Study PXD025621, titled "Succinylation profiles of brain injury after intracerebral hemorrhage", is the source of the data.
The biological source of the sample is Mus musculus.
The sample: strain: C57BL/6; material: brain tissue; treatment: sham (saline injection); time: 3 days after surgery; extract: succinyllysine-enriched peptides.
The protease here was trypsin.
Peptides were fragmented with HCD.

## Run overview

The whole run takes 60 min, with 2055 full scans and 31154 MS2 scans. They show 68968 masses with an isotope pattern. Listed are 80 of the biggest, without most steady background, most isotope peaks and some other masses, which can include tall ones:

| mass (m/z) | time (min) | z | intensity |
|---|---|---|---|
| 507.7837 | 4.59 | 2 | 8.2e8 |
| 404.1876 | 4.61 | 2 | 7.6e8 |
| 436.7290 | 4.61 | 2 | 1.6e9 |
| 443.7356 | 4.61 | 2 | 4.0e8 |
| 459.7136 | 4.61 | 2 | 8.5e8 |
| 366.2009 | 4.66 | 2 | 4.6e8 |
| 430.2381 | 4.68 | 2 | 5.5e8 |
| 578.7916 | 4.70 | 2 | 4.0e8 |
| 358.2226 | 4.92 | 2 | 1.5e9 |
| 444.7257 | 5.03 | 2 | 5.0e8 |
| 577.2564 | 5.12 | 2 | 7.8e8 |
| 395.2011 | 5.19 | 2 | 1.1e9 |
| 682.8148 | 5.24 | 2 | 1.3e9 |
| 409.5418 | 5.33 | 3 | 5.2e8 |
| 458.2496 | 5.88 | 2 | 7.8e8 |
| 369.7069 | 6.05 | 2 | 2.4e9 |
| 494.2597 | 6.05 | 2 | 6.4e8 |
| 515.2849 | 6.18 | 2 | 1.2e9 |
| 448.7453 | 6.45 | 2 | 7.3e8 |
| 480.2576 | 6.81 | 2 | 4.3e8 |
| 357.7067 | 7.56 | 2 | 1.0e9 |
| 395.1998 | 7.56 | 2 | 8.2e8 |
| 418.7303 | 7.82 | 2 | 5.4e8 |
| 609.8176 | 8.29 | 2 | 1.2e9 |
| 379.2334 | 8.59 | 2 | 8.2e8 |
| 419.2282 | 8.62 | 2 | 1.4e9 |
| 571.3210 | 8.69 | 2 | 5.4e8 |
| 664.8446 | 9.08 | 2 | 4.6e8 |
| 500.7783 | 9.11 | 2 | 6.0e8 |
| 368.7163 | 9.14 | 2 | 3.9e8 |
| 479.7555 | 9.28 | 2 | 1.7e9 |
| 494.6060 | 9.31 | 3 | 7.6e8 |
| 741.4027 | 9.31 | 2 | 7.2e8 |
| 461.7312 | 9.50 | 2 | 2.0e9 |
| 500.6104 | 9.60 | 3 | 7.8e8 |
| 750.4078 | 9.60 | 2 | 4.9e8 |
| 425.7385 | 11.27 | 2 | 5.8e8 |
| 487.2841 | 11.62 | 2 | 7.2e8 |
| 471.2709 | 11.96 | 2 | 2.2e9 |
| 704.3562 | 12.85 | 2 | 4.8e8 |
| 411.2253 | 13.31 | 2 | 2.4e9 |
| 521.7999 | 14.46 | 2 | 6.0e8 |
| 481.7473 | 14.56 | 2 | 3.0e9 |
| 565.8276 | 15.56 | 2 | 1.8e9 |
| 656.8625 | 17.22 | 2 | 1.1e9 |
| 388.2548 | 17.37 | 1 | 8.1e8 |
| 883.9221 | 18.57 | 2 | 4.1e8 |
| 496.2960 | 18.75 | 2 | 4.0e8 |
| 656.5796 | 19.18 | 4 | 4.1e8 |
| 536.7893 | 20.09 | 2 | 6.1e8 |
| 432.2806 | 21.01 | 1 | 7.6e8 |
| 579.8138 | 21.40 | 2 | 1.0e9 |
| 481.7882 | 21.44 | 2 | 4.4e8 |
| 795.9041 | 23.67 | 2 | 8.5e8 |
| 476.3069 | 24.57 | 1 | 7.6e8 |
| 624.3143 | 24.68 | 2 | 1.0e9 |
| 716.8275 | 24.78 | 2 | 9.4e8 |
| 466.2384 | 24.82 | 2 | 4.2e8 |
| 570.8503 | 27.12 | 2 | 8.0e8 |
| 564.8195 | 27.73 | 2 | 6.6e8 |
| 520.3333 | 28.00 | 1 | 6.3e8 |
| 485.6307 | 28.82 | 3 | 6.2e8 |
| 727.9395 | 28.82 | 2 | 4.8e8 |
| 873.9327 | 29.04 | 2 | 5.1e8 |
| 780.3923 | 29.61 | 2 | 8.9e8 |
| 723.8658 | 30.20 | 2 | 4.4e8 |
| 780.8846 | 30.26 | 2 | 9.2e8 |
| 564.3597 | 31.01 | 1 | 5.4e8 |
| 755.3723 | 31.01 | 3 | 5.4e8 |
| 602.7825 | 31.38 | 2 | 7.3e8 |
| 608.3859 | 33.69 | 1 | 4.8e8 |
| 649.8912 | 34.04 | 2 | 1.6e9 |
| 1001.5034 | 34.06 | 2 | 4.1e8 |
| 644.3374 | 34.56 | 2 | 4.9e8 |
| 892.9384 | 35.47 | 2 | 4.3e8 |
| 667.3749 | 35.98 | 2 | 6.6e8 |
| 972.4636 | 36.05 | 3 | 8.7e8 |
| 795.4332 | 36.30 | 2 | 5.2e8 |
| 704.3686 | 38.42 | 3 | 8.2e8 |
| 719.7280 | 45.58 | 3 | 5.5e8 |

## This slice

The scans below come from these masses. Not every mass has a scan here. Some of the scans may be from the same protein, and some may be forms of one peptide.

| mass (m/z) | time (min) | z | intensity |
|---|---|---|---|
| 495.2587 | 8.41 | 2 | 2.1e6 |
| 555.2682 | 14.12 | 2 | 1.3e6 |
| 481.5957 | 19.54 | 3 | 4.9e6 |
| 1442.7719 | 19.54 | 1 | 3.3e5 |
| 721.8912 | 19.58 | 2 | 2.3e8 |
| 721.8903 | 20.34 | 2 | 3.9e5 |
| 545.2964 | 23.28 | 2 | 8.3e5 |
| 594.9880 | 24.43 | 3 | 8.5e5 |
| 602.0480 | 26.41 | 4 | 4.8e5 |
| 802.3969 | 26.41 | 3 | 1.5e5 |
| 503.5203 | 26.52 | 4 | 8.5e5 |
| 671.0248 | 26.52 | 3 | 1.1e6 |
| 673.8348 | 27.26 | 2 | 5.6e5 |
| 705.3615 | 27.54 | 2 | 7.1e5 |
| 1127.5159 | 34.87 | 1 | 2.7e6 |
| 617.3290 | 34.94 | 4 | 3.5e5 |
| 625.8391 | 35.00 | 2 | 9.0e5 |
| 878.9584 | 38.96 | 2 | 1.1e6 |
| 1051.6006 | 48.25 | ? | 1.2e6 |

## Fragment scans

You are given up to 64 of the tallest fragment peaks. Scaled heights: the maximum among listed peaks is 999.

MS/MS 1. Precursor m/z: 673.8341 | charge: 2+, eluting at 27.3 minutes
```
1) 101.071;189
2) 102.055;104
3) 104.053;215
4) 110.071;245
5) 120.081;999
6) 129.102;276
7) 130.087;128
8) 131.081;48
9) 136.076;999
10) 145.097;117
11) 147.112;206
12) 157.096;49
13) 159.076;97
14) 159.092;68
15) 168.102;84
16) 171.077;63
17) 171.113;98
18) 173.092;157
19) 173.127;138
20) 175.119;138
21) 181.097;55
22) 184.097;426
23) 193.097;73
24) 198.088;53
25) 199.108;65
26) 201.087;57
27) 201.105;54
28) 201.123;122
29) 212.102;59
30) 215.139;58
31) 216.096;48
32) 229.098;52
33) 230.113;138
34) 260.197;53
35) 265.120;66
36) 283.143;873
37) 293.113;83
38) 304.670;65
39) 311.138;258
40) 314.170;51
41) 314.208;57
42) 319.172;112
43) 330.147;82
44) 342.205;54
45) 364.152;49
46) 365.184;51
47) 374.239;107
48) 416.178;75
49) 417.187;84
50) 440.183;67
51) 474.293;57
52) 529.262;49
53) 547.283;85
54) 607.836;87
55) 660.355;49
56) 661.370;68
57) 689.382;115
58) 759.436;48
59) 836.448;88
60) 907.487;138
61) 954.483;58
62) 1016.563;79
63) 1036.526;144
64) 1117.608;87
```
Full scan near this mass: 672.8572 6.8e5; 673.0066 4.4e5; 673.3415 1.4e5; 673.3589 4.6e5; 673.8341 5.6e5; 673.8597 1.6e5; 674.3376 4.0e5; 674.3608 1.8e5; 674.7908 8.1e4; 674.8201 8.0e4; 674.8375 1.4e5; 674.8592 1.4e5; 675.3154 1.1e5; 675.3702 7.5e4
Ions assigned:
y1: 147.112
y2: 260.197
y3: 374.239
y5: 689.382
y6: 836.448
y7: 907.487
y8: 1036.526
b2: 311.138
b3: 440.183
y1-H2O: 129.102
y1-NH3: 130.087
a2: 283.143
EA-CO internal: 173.092
EA internal: 201.087
YE-CO internal: 265.120
YE internal: 293.113
YEA internal: 364.152
Imm-E: 102.055
Imm-F: 120.081
Imm-Y: 136.076
Proposed peptides:
* FYEAFSK(+100.02)NLK | secure, 99%

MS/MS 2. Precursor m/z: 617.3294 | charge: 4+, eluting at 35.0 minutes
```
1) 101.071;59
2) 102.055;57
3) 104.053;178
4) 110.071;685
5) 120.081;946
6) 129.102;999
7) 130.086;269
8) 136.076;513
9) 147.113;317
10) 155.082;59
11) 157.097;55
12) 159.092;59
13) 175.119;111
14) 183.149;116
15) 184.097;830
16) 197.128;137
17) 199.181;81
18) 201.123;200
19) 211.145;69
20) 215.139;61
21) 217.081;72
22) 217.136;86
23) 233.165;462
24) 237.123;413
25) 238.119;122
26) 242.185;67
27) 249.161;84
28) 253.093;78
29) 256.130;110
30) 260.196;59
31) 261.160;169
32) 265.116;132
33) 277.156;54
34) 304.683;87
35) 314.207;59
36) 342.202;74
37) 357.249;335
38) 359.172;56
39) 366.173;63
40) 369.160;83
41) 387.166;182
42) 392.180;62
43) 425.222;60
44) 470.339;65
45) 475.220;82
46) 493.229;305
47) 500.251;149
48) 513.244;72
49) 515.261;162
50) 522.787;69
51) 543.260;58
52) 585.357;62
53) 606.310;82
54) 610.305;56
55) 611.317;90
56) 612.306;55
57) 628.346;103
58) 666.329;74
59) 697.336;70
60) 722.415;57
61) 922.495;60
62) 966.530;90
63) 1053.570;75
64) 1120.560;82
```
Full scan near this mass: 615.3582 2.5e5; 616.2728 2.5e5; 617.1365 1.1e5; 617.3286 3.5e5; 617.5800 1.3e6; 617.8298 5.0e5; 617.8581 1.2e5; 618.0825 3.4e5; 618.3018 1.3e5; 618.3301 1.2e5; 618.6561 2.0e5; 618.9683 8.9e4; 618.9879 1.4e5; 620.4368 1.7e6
Ions assigned:
y1: 147.113
y2: 260.196
y3: 357.249
y4: 470.339
y5: 585.357
y6: 722.415
y8: 966.530
y9: 1053.570
b2: 261.160
b16^3+: 666.329
y1-H2O: 129.102
y1-NH3: 130.086
y2-H2O: 242.185
b9-NH3: 1120.560
a2: 233.165
FK(+100.02)H internal: 513.244
Imm-H: 110.071
Imm-F: 120.081
Imm-Y: 136.076
Proposed peptides:
* LFFK(+100.02)HVAGHYISPFHDIPLK | probable, 90%

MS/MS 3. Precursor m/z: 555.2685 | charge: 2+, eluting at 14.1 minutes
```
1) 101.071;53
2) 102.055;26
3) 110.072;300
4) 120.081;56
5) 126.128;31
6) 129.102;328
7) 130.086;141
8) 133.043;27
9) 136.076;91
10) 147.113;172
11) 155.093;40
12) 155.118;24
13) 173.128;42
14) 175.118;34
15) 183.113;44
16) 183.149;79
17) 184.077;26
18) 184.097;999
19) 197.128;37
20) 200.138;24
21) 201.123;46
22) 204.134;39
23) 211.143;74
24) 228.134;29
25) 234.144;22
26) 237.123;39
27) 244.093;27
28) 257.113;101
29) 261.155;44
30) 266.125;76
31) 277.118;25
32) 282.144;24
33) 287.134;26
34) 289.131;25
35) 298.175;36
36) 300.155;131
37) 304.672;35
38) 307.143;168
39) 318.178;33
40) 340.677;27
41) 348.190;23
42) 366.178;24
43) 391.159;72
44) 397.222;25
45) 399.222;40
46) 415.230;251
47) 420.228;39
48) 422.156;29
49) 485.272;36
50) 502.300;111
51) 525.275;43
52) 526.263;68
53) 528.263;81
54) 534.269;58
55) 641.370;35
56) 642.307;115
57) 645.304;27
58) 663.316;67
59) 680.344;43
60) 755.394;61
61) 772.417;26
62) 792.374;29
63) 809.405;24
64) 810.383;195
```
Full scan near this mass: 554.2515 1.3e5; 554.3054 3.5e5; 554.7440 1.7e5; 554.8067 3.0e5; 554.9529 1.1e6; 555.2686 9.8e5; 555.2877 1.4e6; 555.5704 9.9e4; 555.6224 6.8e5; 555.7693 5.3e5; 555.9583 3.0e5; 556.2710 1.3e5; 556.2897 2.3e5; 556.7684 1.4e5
Ions assigned:
y1: 147.113
y2: 307.143
y3: 420.228
y4: 534.269
y5: 663.316
y6: 810.383
b2: 300.155
y1-H2O: 129.102
y1-NH3: 130.086
y2-H2O: 289.131
y5-H2O: 645.304
y6-H2O: 792.374
b2-H2O: 282.144
FEN internal: 391.159
Imm-E: 102.055
Imm-F: 120.081
Imm-C(cam): 133.043
Proposed peptides:
* AK(+100.02)FENLC(+57.02)K | secure, 99%

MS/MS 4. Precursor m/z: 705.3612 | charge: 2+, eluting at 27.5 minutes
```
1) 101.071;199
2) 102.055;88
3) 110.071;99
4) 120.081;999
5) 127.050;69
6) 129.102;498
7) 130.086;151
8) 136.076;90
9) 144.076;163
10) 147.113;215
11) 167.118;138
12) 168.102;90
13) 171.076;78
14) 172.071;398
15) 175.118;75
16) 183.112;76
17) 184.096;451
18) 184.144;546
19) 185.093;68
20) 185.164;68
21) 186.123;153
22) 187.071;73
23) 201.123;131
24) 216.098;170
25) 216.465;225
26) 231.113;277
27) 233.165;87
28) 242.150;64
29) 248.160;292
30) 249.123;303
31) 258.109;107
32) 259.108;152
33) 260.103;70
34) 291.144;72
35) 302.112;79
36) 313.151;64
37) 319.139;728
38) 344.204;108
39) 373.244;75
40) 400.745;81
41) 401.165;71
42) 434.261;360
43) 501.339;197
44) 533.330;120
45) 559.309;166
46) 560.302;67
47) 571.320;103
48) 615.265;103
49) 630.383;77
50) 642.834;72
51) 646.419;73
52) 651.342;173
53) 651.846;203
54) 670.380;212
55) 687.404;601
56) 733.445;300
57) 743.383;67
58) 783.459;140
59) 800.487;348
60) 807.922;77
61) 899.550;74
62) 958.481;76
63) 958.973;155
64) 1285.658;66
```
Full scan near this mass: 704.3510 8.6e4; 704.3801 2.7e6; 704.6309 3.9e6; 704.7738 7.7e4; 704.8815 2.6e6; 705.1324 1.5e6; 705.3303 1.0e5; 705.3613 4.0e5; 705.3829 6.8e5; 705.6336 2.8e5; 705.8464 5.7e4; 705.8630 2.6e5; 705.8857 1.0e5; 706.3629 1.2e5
Ions assigned:
y1: 147.113
y2: 248.160
y4: 434.261
y5: 533.330
y6: 646.419
y7: 733.445
y1-H2O: 129.102
y1-NH3: 130.086
b2-H2O: 259.108
a1: 102.055
a2: 249.123
DGK(+100.02) internal: 401.165
Imm-F: 120.081
Proposed peptides:
* EFDGK(+100.02)SLVSVTK | secure, 99%

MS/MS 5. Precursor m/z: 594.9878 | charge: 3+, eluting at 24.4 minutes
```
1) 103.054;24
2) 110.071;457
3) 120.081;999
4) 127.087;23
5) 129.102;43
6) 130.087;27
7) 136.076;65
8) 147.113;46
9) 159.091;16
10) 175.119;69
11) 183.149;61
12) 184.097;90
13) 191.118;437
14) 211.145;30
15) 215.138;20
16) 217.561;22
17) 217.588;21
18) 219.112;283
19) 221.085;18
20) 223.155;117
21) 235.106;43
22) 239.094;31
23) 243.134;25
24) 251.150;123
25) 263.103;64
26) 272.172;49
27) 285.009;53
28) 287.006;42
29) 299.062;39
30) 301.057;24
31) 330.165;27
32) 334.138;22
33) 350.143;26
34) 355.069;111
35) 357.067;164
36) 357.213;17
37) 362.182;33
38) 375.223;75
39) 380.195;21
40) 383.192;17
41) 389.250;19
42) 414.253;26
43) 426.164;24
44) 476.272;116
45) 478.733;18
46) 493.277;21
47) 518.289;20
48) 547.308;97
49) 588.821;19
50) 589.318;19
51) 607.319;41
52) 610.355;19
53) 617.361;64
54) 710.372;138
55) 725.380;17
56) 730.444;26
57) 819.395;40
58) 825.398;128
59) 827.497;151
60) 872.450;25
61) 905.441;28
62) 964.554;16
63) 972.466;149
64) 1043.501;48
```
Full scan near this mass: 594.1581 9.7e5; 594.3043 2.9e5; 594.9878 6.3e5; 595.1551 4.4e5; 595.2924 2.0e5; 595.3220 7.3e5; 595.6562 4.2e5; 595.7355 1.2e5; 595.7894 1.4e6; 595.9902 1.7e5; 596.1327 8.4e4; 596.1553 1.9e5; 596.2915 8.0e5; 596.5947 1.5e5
Ions assigned:
y1: 175.119
y3: 389.250
y4: 518.289
y5: 617.361
y6: 730.444
y7: 827.497
y7^2+: 414.253
y8: 964.554
y10^2+: 588.821
b2: 251.150
b3: 380.195
b4: 493.277
b5: 607.319
b7: 819.395
b8^2+: 478.733
y6-NH3^2+: 357.213
b3-H2O: 362.182
a2: 223.155
VET internal: 330.165
PDH internal: 350.143
Imm-H: 110.071
y10^2+ iso1: 589.318
Proposed peptides:
* HLEINPDHPIVETLR | secure, 99%

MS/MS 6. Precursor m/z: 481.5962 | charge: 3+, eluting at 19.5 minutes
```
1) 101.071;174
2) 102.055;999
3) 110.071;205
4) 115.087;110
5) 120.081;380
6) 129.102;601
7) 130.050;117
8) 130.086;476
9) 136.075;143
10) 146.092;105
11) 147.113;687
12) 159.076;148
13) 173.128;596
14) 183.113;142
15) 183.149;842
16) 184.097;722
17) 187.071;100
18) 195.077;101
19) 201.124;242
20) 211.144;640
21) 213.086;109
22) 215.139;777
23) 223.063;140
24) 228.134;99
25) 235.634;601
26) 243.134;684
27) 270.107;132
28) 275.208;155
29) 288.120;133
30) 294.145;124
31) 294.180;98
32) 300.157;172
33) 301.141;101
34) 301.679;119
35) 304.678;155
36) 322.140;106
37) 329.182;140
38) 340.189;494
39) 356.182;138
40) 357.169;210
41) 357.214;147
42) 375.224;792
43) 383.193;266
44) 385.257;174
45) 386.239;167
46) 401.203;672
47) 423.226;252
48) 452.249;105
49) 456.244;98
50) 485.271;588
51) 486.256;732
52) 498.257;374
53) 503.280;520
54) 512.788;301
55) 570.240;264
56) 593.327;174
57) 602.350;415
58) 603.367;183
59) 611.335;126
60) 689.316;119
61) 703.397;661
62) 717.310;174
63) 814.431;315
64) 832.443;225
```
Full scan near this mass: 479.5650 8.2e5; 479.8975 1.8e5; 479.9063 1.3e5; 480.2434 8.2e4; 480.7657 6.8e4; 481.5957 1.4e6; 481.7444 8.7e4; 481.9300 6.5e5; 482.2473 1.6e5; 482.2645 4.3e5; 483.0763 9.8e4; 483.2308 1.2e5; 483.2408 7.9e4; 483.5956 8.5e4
Ions assigned:
y1: 147.113
y2: 375.224
y3: 503.280
y4: 602.350
y4^2+: 301.679
y5: 703.397
y6: 832.443
b2: 243.134
b3: 300.157
b4: 401.203
b5: 498.257
b6: 611.335
y1-H2O: 129.102
y1-NH3: 130.086
y2-H2O: 357.214
y3-H2O: 485.271
y3-NH3: 486.256
y6-H2O: 814.431
y8-H2O^2+: 512.788
b4-H2O: 383.193
b6-H2O: 593.327
a2: 215.139
GT internal: 159.076
TV-CO internal: 173.128
TV-H2O internal: 183.113
PL-CO internal: 183.149
EG internal: 187.071
TV internal: 201.124
PL internal: 211.144
VQ internal: 228.134
EGT-H2O internal: 270.107
EGT internal: 288.120
TVQ internal: 329.182
PLE internal: 340.189
VQK(+100.02) internal: 456.244
Imm-Q: 101.071
Imm-E: 102.055
Proposed peptides:
* IEGTPLETVQK(+100.02)K | secure, 99%

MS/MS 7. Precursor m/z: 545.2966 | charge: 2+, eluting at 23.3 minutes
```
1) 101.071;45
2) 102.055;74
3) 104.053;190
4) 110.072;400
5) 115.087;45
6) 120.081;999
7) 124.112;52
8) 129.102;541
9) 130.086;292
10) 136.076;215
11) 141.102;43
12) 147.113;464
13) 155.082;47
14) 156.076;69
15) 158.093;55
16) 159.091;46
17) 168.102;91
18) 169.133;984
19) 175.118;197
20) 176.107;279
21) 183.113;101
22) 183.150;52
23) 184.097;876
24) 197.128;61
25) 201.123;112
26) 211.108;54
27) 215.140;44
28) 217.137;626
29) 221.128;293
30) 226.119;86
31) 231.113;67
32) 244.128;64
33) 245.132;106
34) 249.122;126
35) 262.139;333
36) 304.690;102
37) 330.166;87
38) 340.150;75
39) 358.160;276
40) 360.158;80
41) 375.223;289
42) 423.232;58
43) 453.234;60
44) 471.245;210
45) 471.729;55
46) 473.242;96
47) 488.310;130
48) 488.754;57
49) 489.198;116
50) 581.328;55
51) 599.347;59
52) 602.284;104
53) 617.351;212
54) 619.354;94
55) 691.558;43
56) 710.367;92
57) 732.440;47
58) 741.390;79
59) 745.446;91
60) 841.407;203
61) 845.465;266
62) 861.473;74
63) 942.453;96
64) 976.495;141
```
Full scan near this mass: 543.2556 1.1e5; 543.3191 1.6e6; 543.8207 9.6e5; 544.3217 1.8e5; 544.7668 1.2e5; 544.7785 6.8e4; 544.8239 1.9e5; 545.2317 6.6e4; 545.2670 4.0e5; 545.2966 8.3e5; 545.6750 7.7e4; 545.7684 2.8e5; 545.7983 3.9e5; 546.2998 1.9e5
Ions assigned:
y1: 147.113
y2: 262.139
y3: 375.223
y4: 488.310
y5: 617.351
y6: 845.465
y6^2+: 423.232
y7: 976.495
y7^2+: 488.754
b2: 245.132
b3: 473.242
b4: 602.284
y1-H2O: 129.102
y1-NH3: 130.086
y2-H2O: 244.128
a2: 217.137
K(+100.02)EI-H2O internal: 453.234
K(+100.02)EI internal: 471.245
MK(+100.02)E internal: 489.198
Imm-E: 102.055
Imm-M: 104.053
Proposed peptides:
* LMK(+100.02)EILDK | secure, 99%

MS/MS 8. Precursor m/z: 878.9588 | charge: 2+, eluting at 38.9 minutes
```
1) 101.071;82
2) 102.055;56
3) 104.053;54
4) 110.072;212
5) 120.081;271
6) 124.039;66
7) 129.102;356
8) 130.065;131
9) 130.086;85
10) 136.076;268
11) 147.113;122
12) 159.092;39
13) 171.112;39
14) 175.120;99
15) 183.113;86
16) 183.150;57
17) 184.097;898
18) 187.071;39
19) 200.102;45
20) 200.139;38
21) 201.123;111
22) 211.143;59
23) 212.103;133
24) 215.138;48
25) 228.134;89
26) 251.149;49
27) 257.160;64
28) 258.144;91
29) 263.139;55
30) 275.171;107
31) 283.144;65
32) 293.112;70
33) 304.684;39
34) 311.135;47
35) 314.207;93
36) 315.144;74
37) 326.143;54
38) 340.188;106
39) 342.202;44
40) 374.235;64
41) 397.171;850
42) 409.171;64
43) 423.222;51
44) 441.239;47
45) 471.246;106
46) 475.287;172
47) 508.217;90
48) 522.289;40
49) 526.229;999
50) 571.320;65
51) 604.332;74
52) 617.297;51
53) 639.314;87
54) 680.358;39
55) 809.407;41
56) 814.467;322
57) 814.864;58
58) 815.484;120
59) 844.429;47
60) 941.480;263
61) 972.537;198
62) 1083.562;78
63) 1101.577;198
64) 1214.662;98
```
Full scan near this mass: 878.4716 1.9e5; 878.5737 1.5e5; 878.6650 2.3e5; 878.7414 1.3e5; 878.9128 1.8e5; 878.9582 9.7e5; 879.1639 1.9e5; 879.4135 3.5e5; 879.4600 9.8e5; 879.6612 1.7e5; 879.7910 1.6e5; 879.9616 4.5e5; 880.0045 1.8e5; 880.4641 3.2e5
Ions assigned:
y1: 147.113
y2: 275.171
y3: 374.235
y4: 475.287
y5: 604.332
y7: 814.467
y9: 972.537
y10: 1101.577
y11: 1214.662
b2: 315.144
y1-H2O: 129.102
y1-NH3: 130.086
y2-H2O: 257.160
y2-NH3: 258.144
y10-H2O: 1083.562
b3-NH3: 526.229
b4-NH3: 639.314
a1: 101.071
PLE internal: 340.188
K(+100.02)IE internal: 471.246
Imm-E: 102.055
Imm-W: 159.092
Proposed peptides:
* QWK(+100.02)IEGTPLETVQK | secure, 99%

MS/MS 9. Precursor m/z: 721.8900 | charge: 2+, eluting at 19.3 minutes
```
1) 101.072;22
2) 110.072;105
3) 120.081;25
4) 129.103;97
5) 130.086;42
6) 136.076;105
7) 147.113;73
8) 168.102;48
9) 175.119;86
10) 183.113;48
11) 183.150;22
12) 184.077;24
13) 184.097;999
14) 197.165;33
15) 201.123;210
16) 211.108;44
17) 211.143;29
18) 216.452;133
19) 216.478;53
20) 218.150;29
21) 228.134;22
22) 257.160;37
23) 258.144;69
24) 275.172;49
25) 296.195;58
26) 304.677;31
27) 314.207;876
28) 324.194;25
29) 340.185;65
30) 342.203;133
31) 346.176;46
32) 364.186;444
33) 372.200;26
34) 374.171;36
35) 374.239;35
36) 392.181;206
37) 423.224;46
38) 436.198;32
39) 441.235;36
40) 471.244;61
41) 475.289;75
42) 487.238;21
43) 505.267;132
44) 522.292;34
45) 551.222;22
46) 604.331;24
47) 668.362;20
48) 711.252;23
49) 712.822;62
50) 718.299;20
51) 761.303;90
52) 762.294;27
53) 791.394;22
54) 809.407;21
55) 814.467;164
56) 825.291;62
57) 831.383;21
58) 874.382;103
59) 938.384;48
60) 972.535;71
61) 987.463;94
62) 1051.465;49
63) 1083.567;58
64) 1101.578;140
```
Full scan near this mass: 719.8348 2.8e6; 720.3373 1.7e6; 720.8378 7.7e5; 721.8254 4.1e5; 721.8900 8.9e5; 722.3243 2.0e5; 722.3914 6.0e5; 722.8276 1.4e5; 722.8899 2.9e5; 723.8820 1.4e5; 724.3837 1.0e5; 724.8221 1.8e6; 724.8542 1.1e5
Against scan 8, this peptide measures about 314.14 Da lighter. The peaks in common include scan 8's y1, y2, y3, y4, y5, y7, y9 and y10.
Ions assigned:
y1: 147.113
y2: 275.172
y3: 374.239
y4: 475.289
y5: 604.331
y7: 814.467
y9: 972.535
y10: 1101.578
b2: 342.203
b3: 471.244
y1-H2O: 129.103
y1-NH3: 130.086
y2-H2O: 257.160
y2-NH3: 258.144
y10-H2O: 1083.567
b2-H2O: 324.194
a1: 201.123
a2: 314.207
PLE internal: 340.185
TPLE internal: 441.235
PLETVQ internal: 668.362
Imm-Q: 101.072
Proposed peptides:
* K(+100.02)IEGTPLETVQK | probable, 90%

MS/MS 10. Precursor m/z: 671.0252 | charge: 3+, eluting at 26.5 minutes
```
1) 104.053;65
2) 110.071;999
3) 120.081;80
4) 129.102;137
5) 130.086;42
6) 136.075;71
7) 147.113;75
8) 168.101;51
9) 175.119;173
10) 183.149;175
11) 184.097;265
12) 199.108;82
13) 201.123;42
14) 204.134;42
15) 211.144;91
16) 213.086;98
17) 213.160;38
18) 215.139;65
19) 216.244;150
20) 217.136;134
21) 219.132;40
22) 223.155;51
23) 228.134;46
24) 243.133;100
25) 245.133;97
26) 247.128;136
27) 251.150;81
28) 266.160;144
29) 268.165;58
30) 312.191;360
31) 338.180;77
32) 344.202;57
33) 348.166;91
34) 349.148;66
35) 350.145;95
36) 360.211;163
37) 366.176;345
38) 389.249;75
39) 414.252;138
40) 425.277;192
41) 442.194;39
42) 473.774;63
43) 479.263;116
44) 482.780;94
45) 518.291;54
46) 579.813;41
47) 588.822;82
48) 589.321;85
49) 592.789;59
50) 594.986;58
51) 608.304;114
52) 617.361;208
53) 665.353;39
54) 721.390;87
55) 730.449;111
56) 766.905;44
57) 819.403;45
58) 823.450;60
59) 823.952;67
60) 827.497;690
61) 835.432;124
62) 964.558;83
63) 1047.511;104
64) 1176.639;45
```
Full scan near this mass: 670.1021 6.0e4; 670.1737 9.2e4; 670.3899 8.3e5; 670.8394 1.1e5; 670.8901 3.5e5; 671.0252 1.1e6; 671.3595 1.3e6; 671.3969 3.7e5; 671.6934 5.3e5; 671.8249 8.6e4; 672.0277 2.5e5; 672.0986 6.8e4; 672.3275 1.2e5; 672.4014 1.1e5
Relative to scan 5, the neutral mass is about 228.11 Da heavier. The peaks in common include scan 5's y3, y4, y5, y6, y7, y7^2+, y8 and y10^2+. Shifted by that mass: that scan's b2 to 479.263 (b3 here), b3 to 608.304 (b4 here), b4 to 721.390 (b5 here), b5 to 835.432 (b6 here), b7 to 1047.511 (b8 here).
Ions assigned:
y1: 175.119
y3: 389.249
y4: 518.291
y5: 617.361
y6: 730.449
y7: 827.497
y7^2+: 414.252
y8: 964.558
y8^2+: 482.780
y10: 1176.639
y10^2+: 588.822
y13^2+: 766.905
y14^2+: 823.450
y15^3+: 594.986
b2: 366.176
b3: 479.263
b4: 608.304
b5: 721.390
b6: 835.432
b8: 1047.511
b9^2+: 592.789
y8-H2O^2+: 473.774
y10-H2O^2+: 579.813
b2-H2O: 348.166
b2-NH3: 349.148
a1: 201.123
a2: 338.180
precursor-NH3^3+: 665.353
PI-CO internal: 183.149
PI internal: 211.144
PD internal: 213.086
IV internal: 213.160
TL internal: 215.139
HL-CO internal: 223.155
IN internal: 228.134
LE internal: 243.133
HL internal: 251.150
PDH internal: 350.145
Imm-H: 110.071
y10^2+ iso1: 589.321
y14^2+ iso1: 823.952
Proposed peptides:
* K(+100.02)HLEINPDHPIVETLR | secure, 99%

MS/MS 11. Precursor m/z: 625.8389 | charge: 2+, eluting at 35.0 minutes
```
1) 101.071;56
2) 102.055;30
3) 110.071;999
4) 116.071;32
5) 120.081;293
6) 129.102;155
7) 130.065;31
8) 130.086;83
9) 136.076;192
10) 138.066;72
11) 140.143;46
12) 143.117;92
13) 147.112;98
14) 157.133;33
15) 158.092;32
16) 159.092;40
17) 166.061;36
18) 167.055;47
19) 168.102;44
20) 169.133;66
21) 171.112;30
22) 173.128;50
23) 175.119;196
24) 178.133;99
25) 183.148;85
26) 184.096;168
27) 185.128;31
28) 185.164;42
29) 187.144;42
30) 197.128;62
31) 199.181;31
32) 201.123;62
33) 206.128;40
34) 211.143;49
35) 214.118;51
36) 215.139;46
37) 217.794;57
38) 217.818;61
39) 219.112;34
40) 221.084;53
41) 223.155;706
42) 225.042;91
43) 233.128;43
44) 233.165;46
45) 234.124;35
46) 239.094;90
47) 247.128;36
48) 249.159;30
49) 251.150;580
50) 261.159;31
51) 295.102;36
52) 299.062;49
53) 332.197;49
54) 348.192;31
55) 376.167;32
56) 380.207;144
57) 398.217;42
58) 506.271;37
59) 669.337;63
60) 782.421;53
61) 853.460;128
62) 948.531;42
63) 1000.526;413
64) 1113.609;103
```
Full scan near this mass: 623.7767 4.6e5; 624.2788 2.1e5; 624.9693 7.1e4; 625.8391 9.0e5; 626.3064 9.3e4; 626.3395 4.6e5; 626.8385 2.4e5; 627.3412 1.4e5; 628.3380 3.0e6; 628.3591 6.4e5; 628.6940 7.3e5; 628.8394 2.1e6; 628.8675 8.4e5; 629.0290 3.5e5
Ions assigned:
y1: 175.119
y4: 506.271
y5: 669.337
y6: 782.421
y7: 853.460
y8: 1000.526
y9: 1113.609
b2: 251.150
b3: 398.217
y1-NH3: 158.092
y3-NH3: 376.167
b3-H2O: 380.207
a2: 223.155
AL-CO internal: 157.133
AL internal: 185.128
FA internal: 219.112
LF-CO internal: 233.165
LF internal: 261.159
LFA internal: 332.197
ALY internal: 348.192
Imm-H: 110.071
Imm-F: 120.081
Imm-Y: 136.076
Proposed peptides:
* HLFALYIMSR | secure, 99%

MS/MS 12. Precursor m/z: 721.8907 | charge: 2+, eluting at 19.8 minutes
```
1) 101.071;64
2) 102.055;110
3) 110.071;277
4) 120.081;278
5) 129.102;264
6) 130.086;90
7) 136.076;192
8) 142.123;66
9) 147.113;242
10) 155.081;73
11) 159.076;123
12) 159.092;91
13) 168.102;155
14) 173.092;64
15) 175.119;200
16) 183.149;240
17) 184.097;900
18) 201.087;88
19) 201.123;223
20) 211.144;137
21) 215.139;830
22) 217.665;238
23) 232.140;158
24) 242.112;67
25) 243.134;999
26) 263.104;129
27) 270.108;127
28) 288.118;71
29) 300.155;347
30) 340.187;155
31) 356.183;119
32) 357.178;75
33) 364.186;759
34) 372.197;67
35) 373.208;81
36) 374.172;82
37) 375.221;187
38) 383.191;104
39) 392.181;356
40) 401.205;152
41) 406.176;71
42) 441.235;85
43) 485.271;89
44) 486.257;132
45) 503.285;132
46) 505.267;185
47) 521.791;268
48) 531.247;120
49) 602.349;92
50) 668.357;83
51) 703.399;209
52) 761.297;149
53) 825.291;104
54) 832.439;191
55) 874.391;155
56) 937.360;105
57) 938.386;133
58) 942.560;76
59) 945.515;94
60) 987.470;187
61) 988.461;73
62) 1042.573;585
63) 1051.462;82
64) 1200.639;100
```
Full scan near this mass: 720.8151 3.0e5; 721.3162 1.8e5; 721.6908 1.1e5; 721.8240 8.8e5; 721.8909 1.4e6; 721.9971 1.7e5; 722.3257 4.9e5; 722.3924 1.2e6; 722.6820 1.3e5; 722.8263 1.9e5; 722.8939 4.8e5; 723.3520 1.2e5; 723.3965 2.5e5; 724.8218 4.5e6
Same neutral mass as scan 6, at another charge and at about the same time. Shared peaks include that scan's b3, b4, y1, y2, y3, y4, y5 and y6.
Ions assigned:
y1: 147.113
y2: 375.221
y3: 503.285
y4: 602.349
y5: 703.399
y6: 832.439
y7: 945.515
y8: 1042.573
y8^2+: 521.791
y10: 1200.639
b2: 243.134
b3: 300.155
b4: 401.205
y1-H2O: 129.102
y1-NH3: 130.086
y3-H2O: 485.271
y3-NH3: 486.257
b4-H2O: 383.191
a2: 215.139
a4: 373.208
EGT-H2O internal: 270.108
EGT internal: 288.118
PLE internal: 340.187
TPLE internal: 441.235
PLETVQ internal: 668.357
Imm-Q: 101.071
Imm-E: 102.055
Proposed peptides:
* IEGTPLETVQK(+100.02)K | secure, 99%

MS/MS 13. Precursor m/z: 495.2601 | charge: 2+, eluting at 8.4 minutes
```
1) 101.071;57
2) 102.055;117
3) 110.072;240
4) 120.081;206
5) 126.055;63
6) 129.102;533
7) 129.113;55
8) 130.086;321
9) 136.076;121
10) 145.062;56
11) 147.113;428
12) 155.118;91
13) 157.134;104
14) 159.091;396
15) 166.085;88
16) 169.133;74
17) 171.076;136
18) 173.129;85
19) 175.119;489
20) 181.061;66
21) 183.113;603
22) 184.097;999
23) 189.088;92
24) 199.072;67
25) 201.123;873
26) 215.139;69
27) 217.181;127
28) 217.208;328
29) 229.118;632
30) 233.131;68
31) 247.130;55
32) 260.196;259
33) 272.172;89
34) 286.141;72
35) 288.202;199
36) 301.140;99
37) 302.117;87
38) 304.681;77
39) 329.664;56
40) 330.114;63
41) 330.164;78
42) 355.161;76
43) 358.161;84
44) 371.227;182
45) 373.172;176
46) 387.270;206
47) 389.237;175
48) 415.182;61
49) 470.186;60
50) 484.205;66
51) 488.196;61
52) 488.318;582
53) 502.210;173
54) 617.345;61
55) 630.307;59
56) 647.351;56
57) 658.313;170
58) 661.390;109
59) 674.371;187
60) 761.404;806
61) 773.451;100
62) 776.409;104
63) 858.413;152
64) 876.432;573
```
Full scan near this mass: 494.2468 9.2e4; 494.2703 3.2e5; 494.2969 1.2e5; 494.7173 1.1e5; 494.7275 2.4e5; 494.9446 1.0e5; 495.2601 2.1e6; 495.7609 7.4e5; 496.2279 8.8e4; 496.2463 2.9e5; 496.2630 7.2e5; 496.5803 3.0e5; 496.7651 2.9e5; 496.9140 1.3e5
Ions assigned:
y1: 147.113
y2: 260.196
y3: 389.237
y4: 617.345
y5: 674.371
y6: 761.404
y7: 876.432
b2: 229.118
b4: 373.172
b5^2+: 301.140
y1-H2O: 129.102
y1-NH3: 130.086
y3-H2O: 371.227
y7-H2O: 858.413
b4-H2O: 355.161
a2: 201.123
GK(+100.02)E internal: 415.182
DSGK(+100.02) internal: 488.196
Imm-E: 102.055
Proposed peptides:
* LDSGK(+100.02)ELK | secure, 99%

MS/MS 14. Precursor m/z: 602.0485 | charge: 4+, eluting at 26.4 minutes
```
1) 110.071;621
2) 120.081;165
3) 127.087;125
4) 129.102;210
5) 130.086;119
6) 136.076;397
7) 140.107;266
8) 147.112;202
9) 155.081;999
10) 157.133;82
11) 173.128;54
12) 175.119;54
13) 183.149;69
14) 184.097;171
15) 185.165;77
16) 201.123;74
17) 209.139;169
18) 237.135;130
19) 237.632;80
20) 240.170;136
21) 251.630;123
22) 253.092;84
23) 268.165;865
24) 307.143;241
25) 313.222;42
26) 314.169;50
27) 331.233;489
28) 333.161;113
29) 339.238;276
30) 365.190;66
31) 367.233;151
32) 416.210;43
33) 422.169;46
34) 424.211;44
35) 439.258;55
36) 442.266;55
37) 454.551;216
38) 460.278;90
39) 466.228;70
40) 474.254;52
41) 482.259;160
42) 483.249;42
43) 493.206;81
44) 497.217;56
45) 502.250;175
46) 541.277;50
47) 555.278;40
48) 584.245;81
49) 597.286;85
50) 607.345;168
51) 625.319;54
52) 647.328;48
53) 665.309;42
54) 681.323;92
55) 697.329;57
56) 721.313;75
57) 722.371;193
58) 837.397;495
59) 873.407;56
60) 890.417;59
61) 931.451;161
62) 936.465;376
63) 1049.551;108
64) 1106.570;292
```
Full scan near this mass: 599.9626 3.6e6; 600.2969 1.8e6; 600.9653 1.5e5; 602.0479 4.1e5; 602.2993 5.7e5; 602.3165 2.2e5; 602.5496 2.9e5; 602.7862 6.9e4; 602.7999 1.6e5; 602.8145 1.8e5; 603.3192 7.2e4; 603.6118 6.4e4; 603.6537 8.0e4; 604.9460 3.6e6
Ions assigned:
y1: 147.112
y2: 307.143
y3: 422.169
y4: 493.206
y5: 721.313
y7: 931.451
y7^2+: 466.228
b2: 237.135
b4: 365.190
b5: 502.250
b5^2+: 251.630
b6: 665.309
b6^2+: 333.161
b10^2+: 555.278
b11^3+: 416.210
b12^2+: 681.323
b12^3+: 454.551
y1-H2O: 129.102
y1-NH3: 130.086
b8-H2O^2+: 424.211
a2: 209.139
a5: 474.254
PFHD internal: 497.217
PLK(+100.02)AD internal: 625.319
Imm-H: 110.071
Imm-F: 120.081
Imm-Y: 136.076
Proposed peptides:
* HVAGHYISPFHDIPLK(+100.02)ADC(+57.02)K | secure, 99%

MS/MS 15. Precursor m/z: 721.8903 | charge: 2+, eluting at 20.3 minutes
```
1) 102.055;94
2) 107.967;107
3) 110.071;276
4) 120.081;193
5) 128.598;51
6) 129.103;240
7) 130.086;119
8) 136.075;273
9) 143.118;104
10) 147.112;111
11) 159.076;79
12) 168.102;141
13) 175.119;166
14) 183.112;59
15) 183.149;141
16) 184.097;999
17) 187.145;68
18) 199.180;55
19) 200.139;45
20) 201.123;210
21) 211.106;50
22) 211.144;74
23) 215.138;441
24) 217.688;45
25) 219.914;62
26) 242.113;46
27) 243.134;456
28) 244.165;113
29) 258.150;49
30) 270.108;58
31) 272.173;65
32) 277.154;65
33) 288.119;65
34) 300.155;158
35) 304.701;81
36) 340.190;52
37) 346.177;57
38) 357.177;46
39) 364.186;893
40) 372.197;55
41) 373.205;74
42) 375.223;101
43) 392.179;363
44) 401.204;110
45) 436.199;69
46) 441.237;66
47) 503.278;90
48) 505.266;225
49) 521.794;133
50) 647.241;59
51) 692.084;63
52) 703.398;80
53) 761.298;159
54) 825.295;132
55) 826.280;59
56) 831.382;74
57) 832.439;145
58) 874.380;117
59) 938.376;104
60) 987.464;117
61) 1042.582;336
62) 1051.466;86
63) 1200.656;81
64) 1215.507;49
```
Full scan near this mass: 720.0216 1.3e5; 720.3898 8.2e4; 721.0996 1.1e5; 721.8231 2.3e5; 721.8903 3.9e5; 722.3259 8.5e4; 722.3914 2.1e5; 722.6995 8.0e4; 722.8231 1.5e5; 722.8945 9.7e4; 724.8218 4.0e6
The same neutral mass as scan 6, in a different charge state. Recurring here: scan 6's b2, b3, b4, y1, y2, y3, y5 and y6.
Ions assigned:
y1: 147.112
y2: 375.223
y3: 503.278
y5: 703.398
y6: 832.439
y8: 1042.582
y8^2+: 521.794
y10: 1200.656
b2: 243.134
b3: 300.155
b4: 401.204
y1-H2O: 129.103
y1-NH3: 130.086
a2: 215.138
a4: 373.205
EGT-H2O internal: 270.108
EGT internal: 288.119
TPLE internal: 441.237
Imm-E: 102.055
Proposed peptides:
* IEGTPLETVQK(+100.02)K | secure, 99%

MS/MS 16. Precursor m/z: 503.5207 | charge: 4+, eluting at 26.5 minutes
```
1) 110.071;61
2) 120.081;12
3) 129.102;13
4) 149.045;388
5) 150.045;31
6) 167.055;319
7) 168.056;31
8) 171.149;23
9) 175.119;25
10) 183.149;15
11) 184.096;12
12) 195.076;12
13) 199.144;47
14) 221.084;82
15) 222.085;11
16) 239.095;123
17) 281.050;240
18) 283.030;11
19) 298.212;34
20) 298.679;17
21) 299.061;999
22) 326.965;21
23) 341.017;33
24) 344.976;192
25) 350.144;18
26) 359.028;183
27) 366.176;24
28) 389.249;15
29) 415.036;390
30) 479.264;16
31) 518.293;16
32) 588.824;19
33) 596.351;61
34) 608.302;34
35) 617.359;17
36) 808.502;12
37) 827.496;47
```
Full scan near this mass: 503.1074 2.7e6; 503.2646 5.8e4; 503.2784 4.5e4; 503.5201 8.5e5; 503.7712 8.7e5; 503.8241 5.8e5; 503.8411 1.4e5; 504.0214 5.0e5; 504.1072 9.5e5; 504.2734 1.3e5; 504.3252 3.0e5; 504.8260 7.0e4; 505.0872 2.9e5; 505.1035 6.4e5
Same neutral mass as scan 10, in a different charge state and at about the same time. The peaks in common include scan 10's b3, b4, y1, y3, y4, y5, y7 and y10^2+.
Ions assigned:
y1: 175.119
y3: 389.249
y4: 518.293
y5: 617.359
y7: 827.496
y10^2+: 588.824
b2: 366.176
b3: 479.264
b4: 608.302
Imm-H: 110.071
Proposed peptides:
* K(+100.02)HLEINPDHPIVETLR | probable, 90%

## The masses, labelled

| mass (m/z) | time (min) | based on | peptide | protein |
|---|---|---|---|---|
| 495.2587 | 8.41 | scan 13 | LDSGK(+100.02)ELK | Hsp90ab1 |
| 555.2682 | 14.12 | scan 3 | AK(+100.02)FENLC(+57.02)K | Hsp90ab1 |
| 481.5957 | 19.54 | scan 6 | IEGTPLETVQK(+100.02)K | Ndufb3 |
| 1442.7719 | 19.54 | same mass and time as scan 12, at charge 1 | IEGTPLETVQK(+100.02)K | Ndufb3 |
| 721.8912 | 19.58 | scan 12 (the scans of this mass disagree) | IEGTPLETVQK(+100.02)K | Ndufb3 |
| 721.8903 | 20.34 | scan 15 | IEGTPLETVQK(+100.02)K | Ndufb3 |
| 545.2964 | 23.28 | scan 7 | LMK(+100.02)EILDK | Hsp90ab1 |
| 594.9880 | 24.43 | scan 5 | HLEINPDHPIVETLR | Hsp90ab1 |
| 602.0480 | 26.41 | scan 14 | HVAGHYISPFHDIPLK(+100.02)ADC(+57.02)K | Ppa2 |
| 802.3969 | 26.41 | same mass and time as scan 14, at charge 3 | HVAGHYISPFHDIPLK(+100.02)ADC(+57.02)K | Ppa2 |
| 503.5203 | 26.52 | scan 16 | K(+100.02)HLEINPDHPIVETLR | Hsp90ab1 |
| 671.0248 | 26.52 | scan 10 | K(+100.02)HLEINPDHPIVETLR | Hsp90ab1 |
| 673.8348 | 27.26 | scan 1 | FYEAFSK(+100.02)NLK | Hsp90ab1 |
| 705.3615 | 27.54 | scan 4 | EFDGK(+100.02)SLVSVTK | Hsp90ab1 |
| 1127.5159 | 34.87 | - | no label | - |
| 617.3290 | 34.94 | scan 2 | LFFK(+100.02)HVAGHYISPFHDIPLK | Ppa2 |
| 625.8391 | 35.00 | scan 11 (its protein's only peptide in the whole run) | HLFALYIMSR | Cpt1c (rests on one peptide) |
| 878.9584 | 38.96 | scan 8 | QWK(+100.02)IEGTPLETVQK | Ndufb3 |
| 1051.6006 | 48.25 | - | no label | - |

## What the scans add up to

- Scans 1, 3, 4, 5, 7, 10, 13 and 16: 7 peptides of Heat shock protein HSP 90-beta (Hsp90ab1, P11499). These scans cover residues 65-72, 429-438, 527-538, 558-573 and 624-639 of its 724 residues.
- Scans 2 and 14: 2 peptides of Inorganic pyrophosphatase 2, mitochondrial (Ppa2, Q91VM9). These scans cover residues 45-68 of its 330 residues.
- Scans 6, 8, 9, 12 and 15: 3 peptides of NADH dehydrogenase [ubiquinone] 1 beta subcomplex subunit 3 (Ndufb3, Q9CQZ6). These scans cover residues 27-41 of its 104 residues.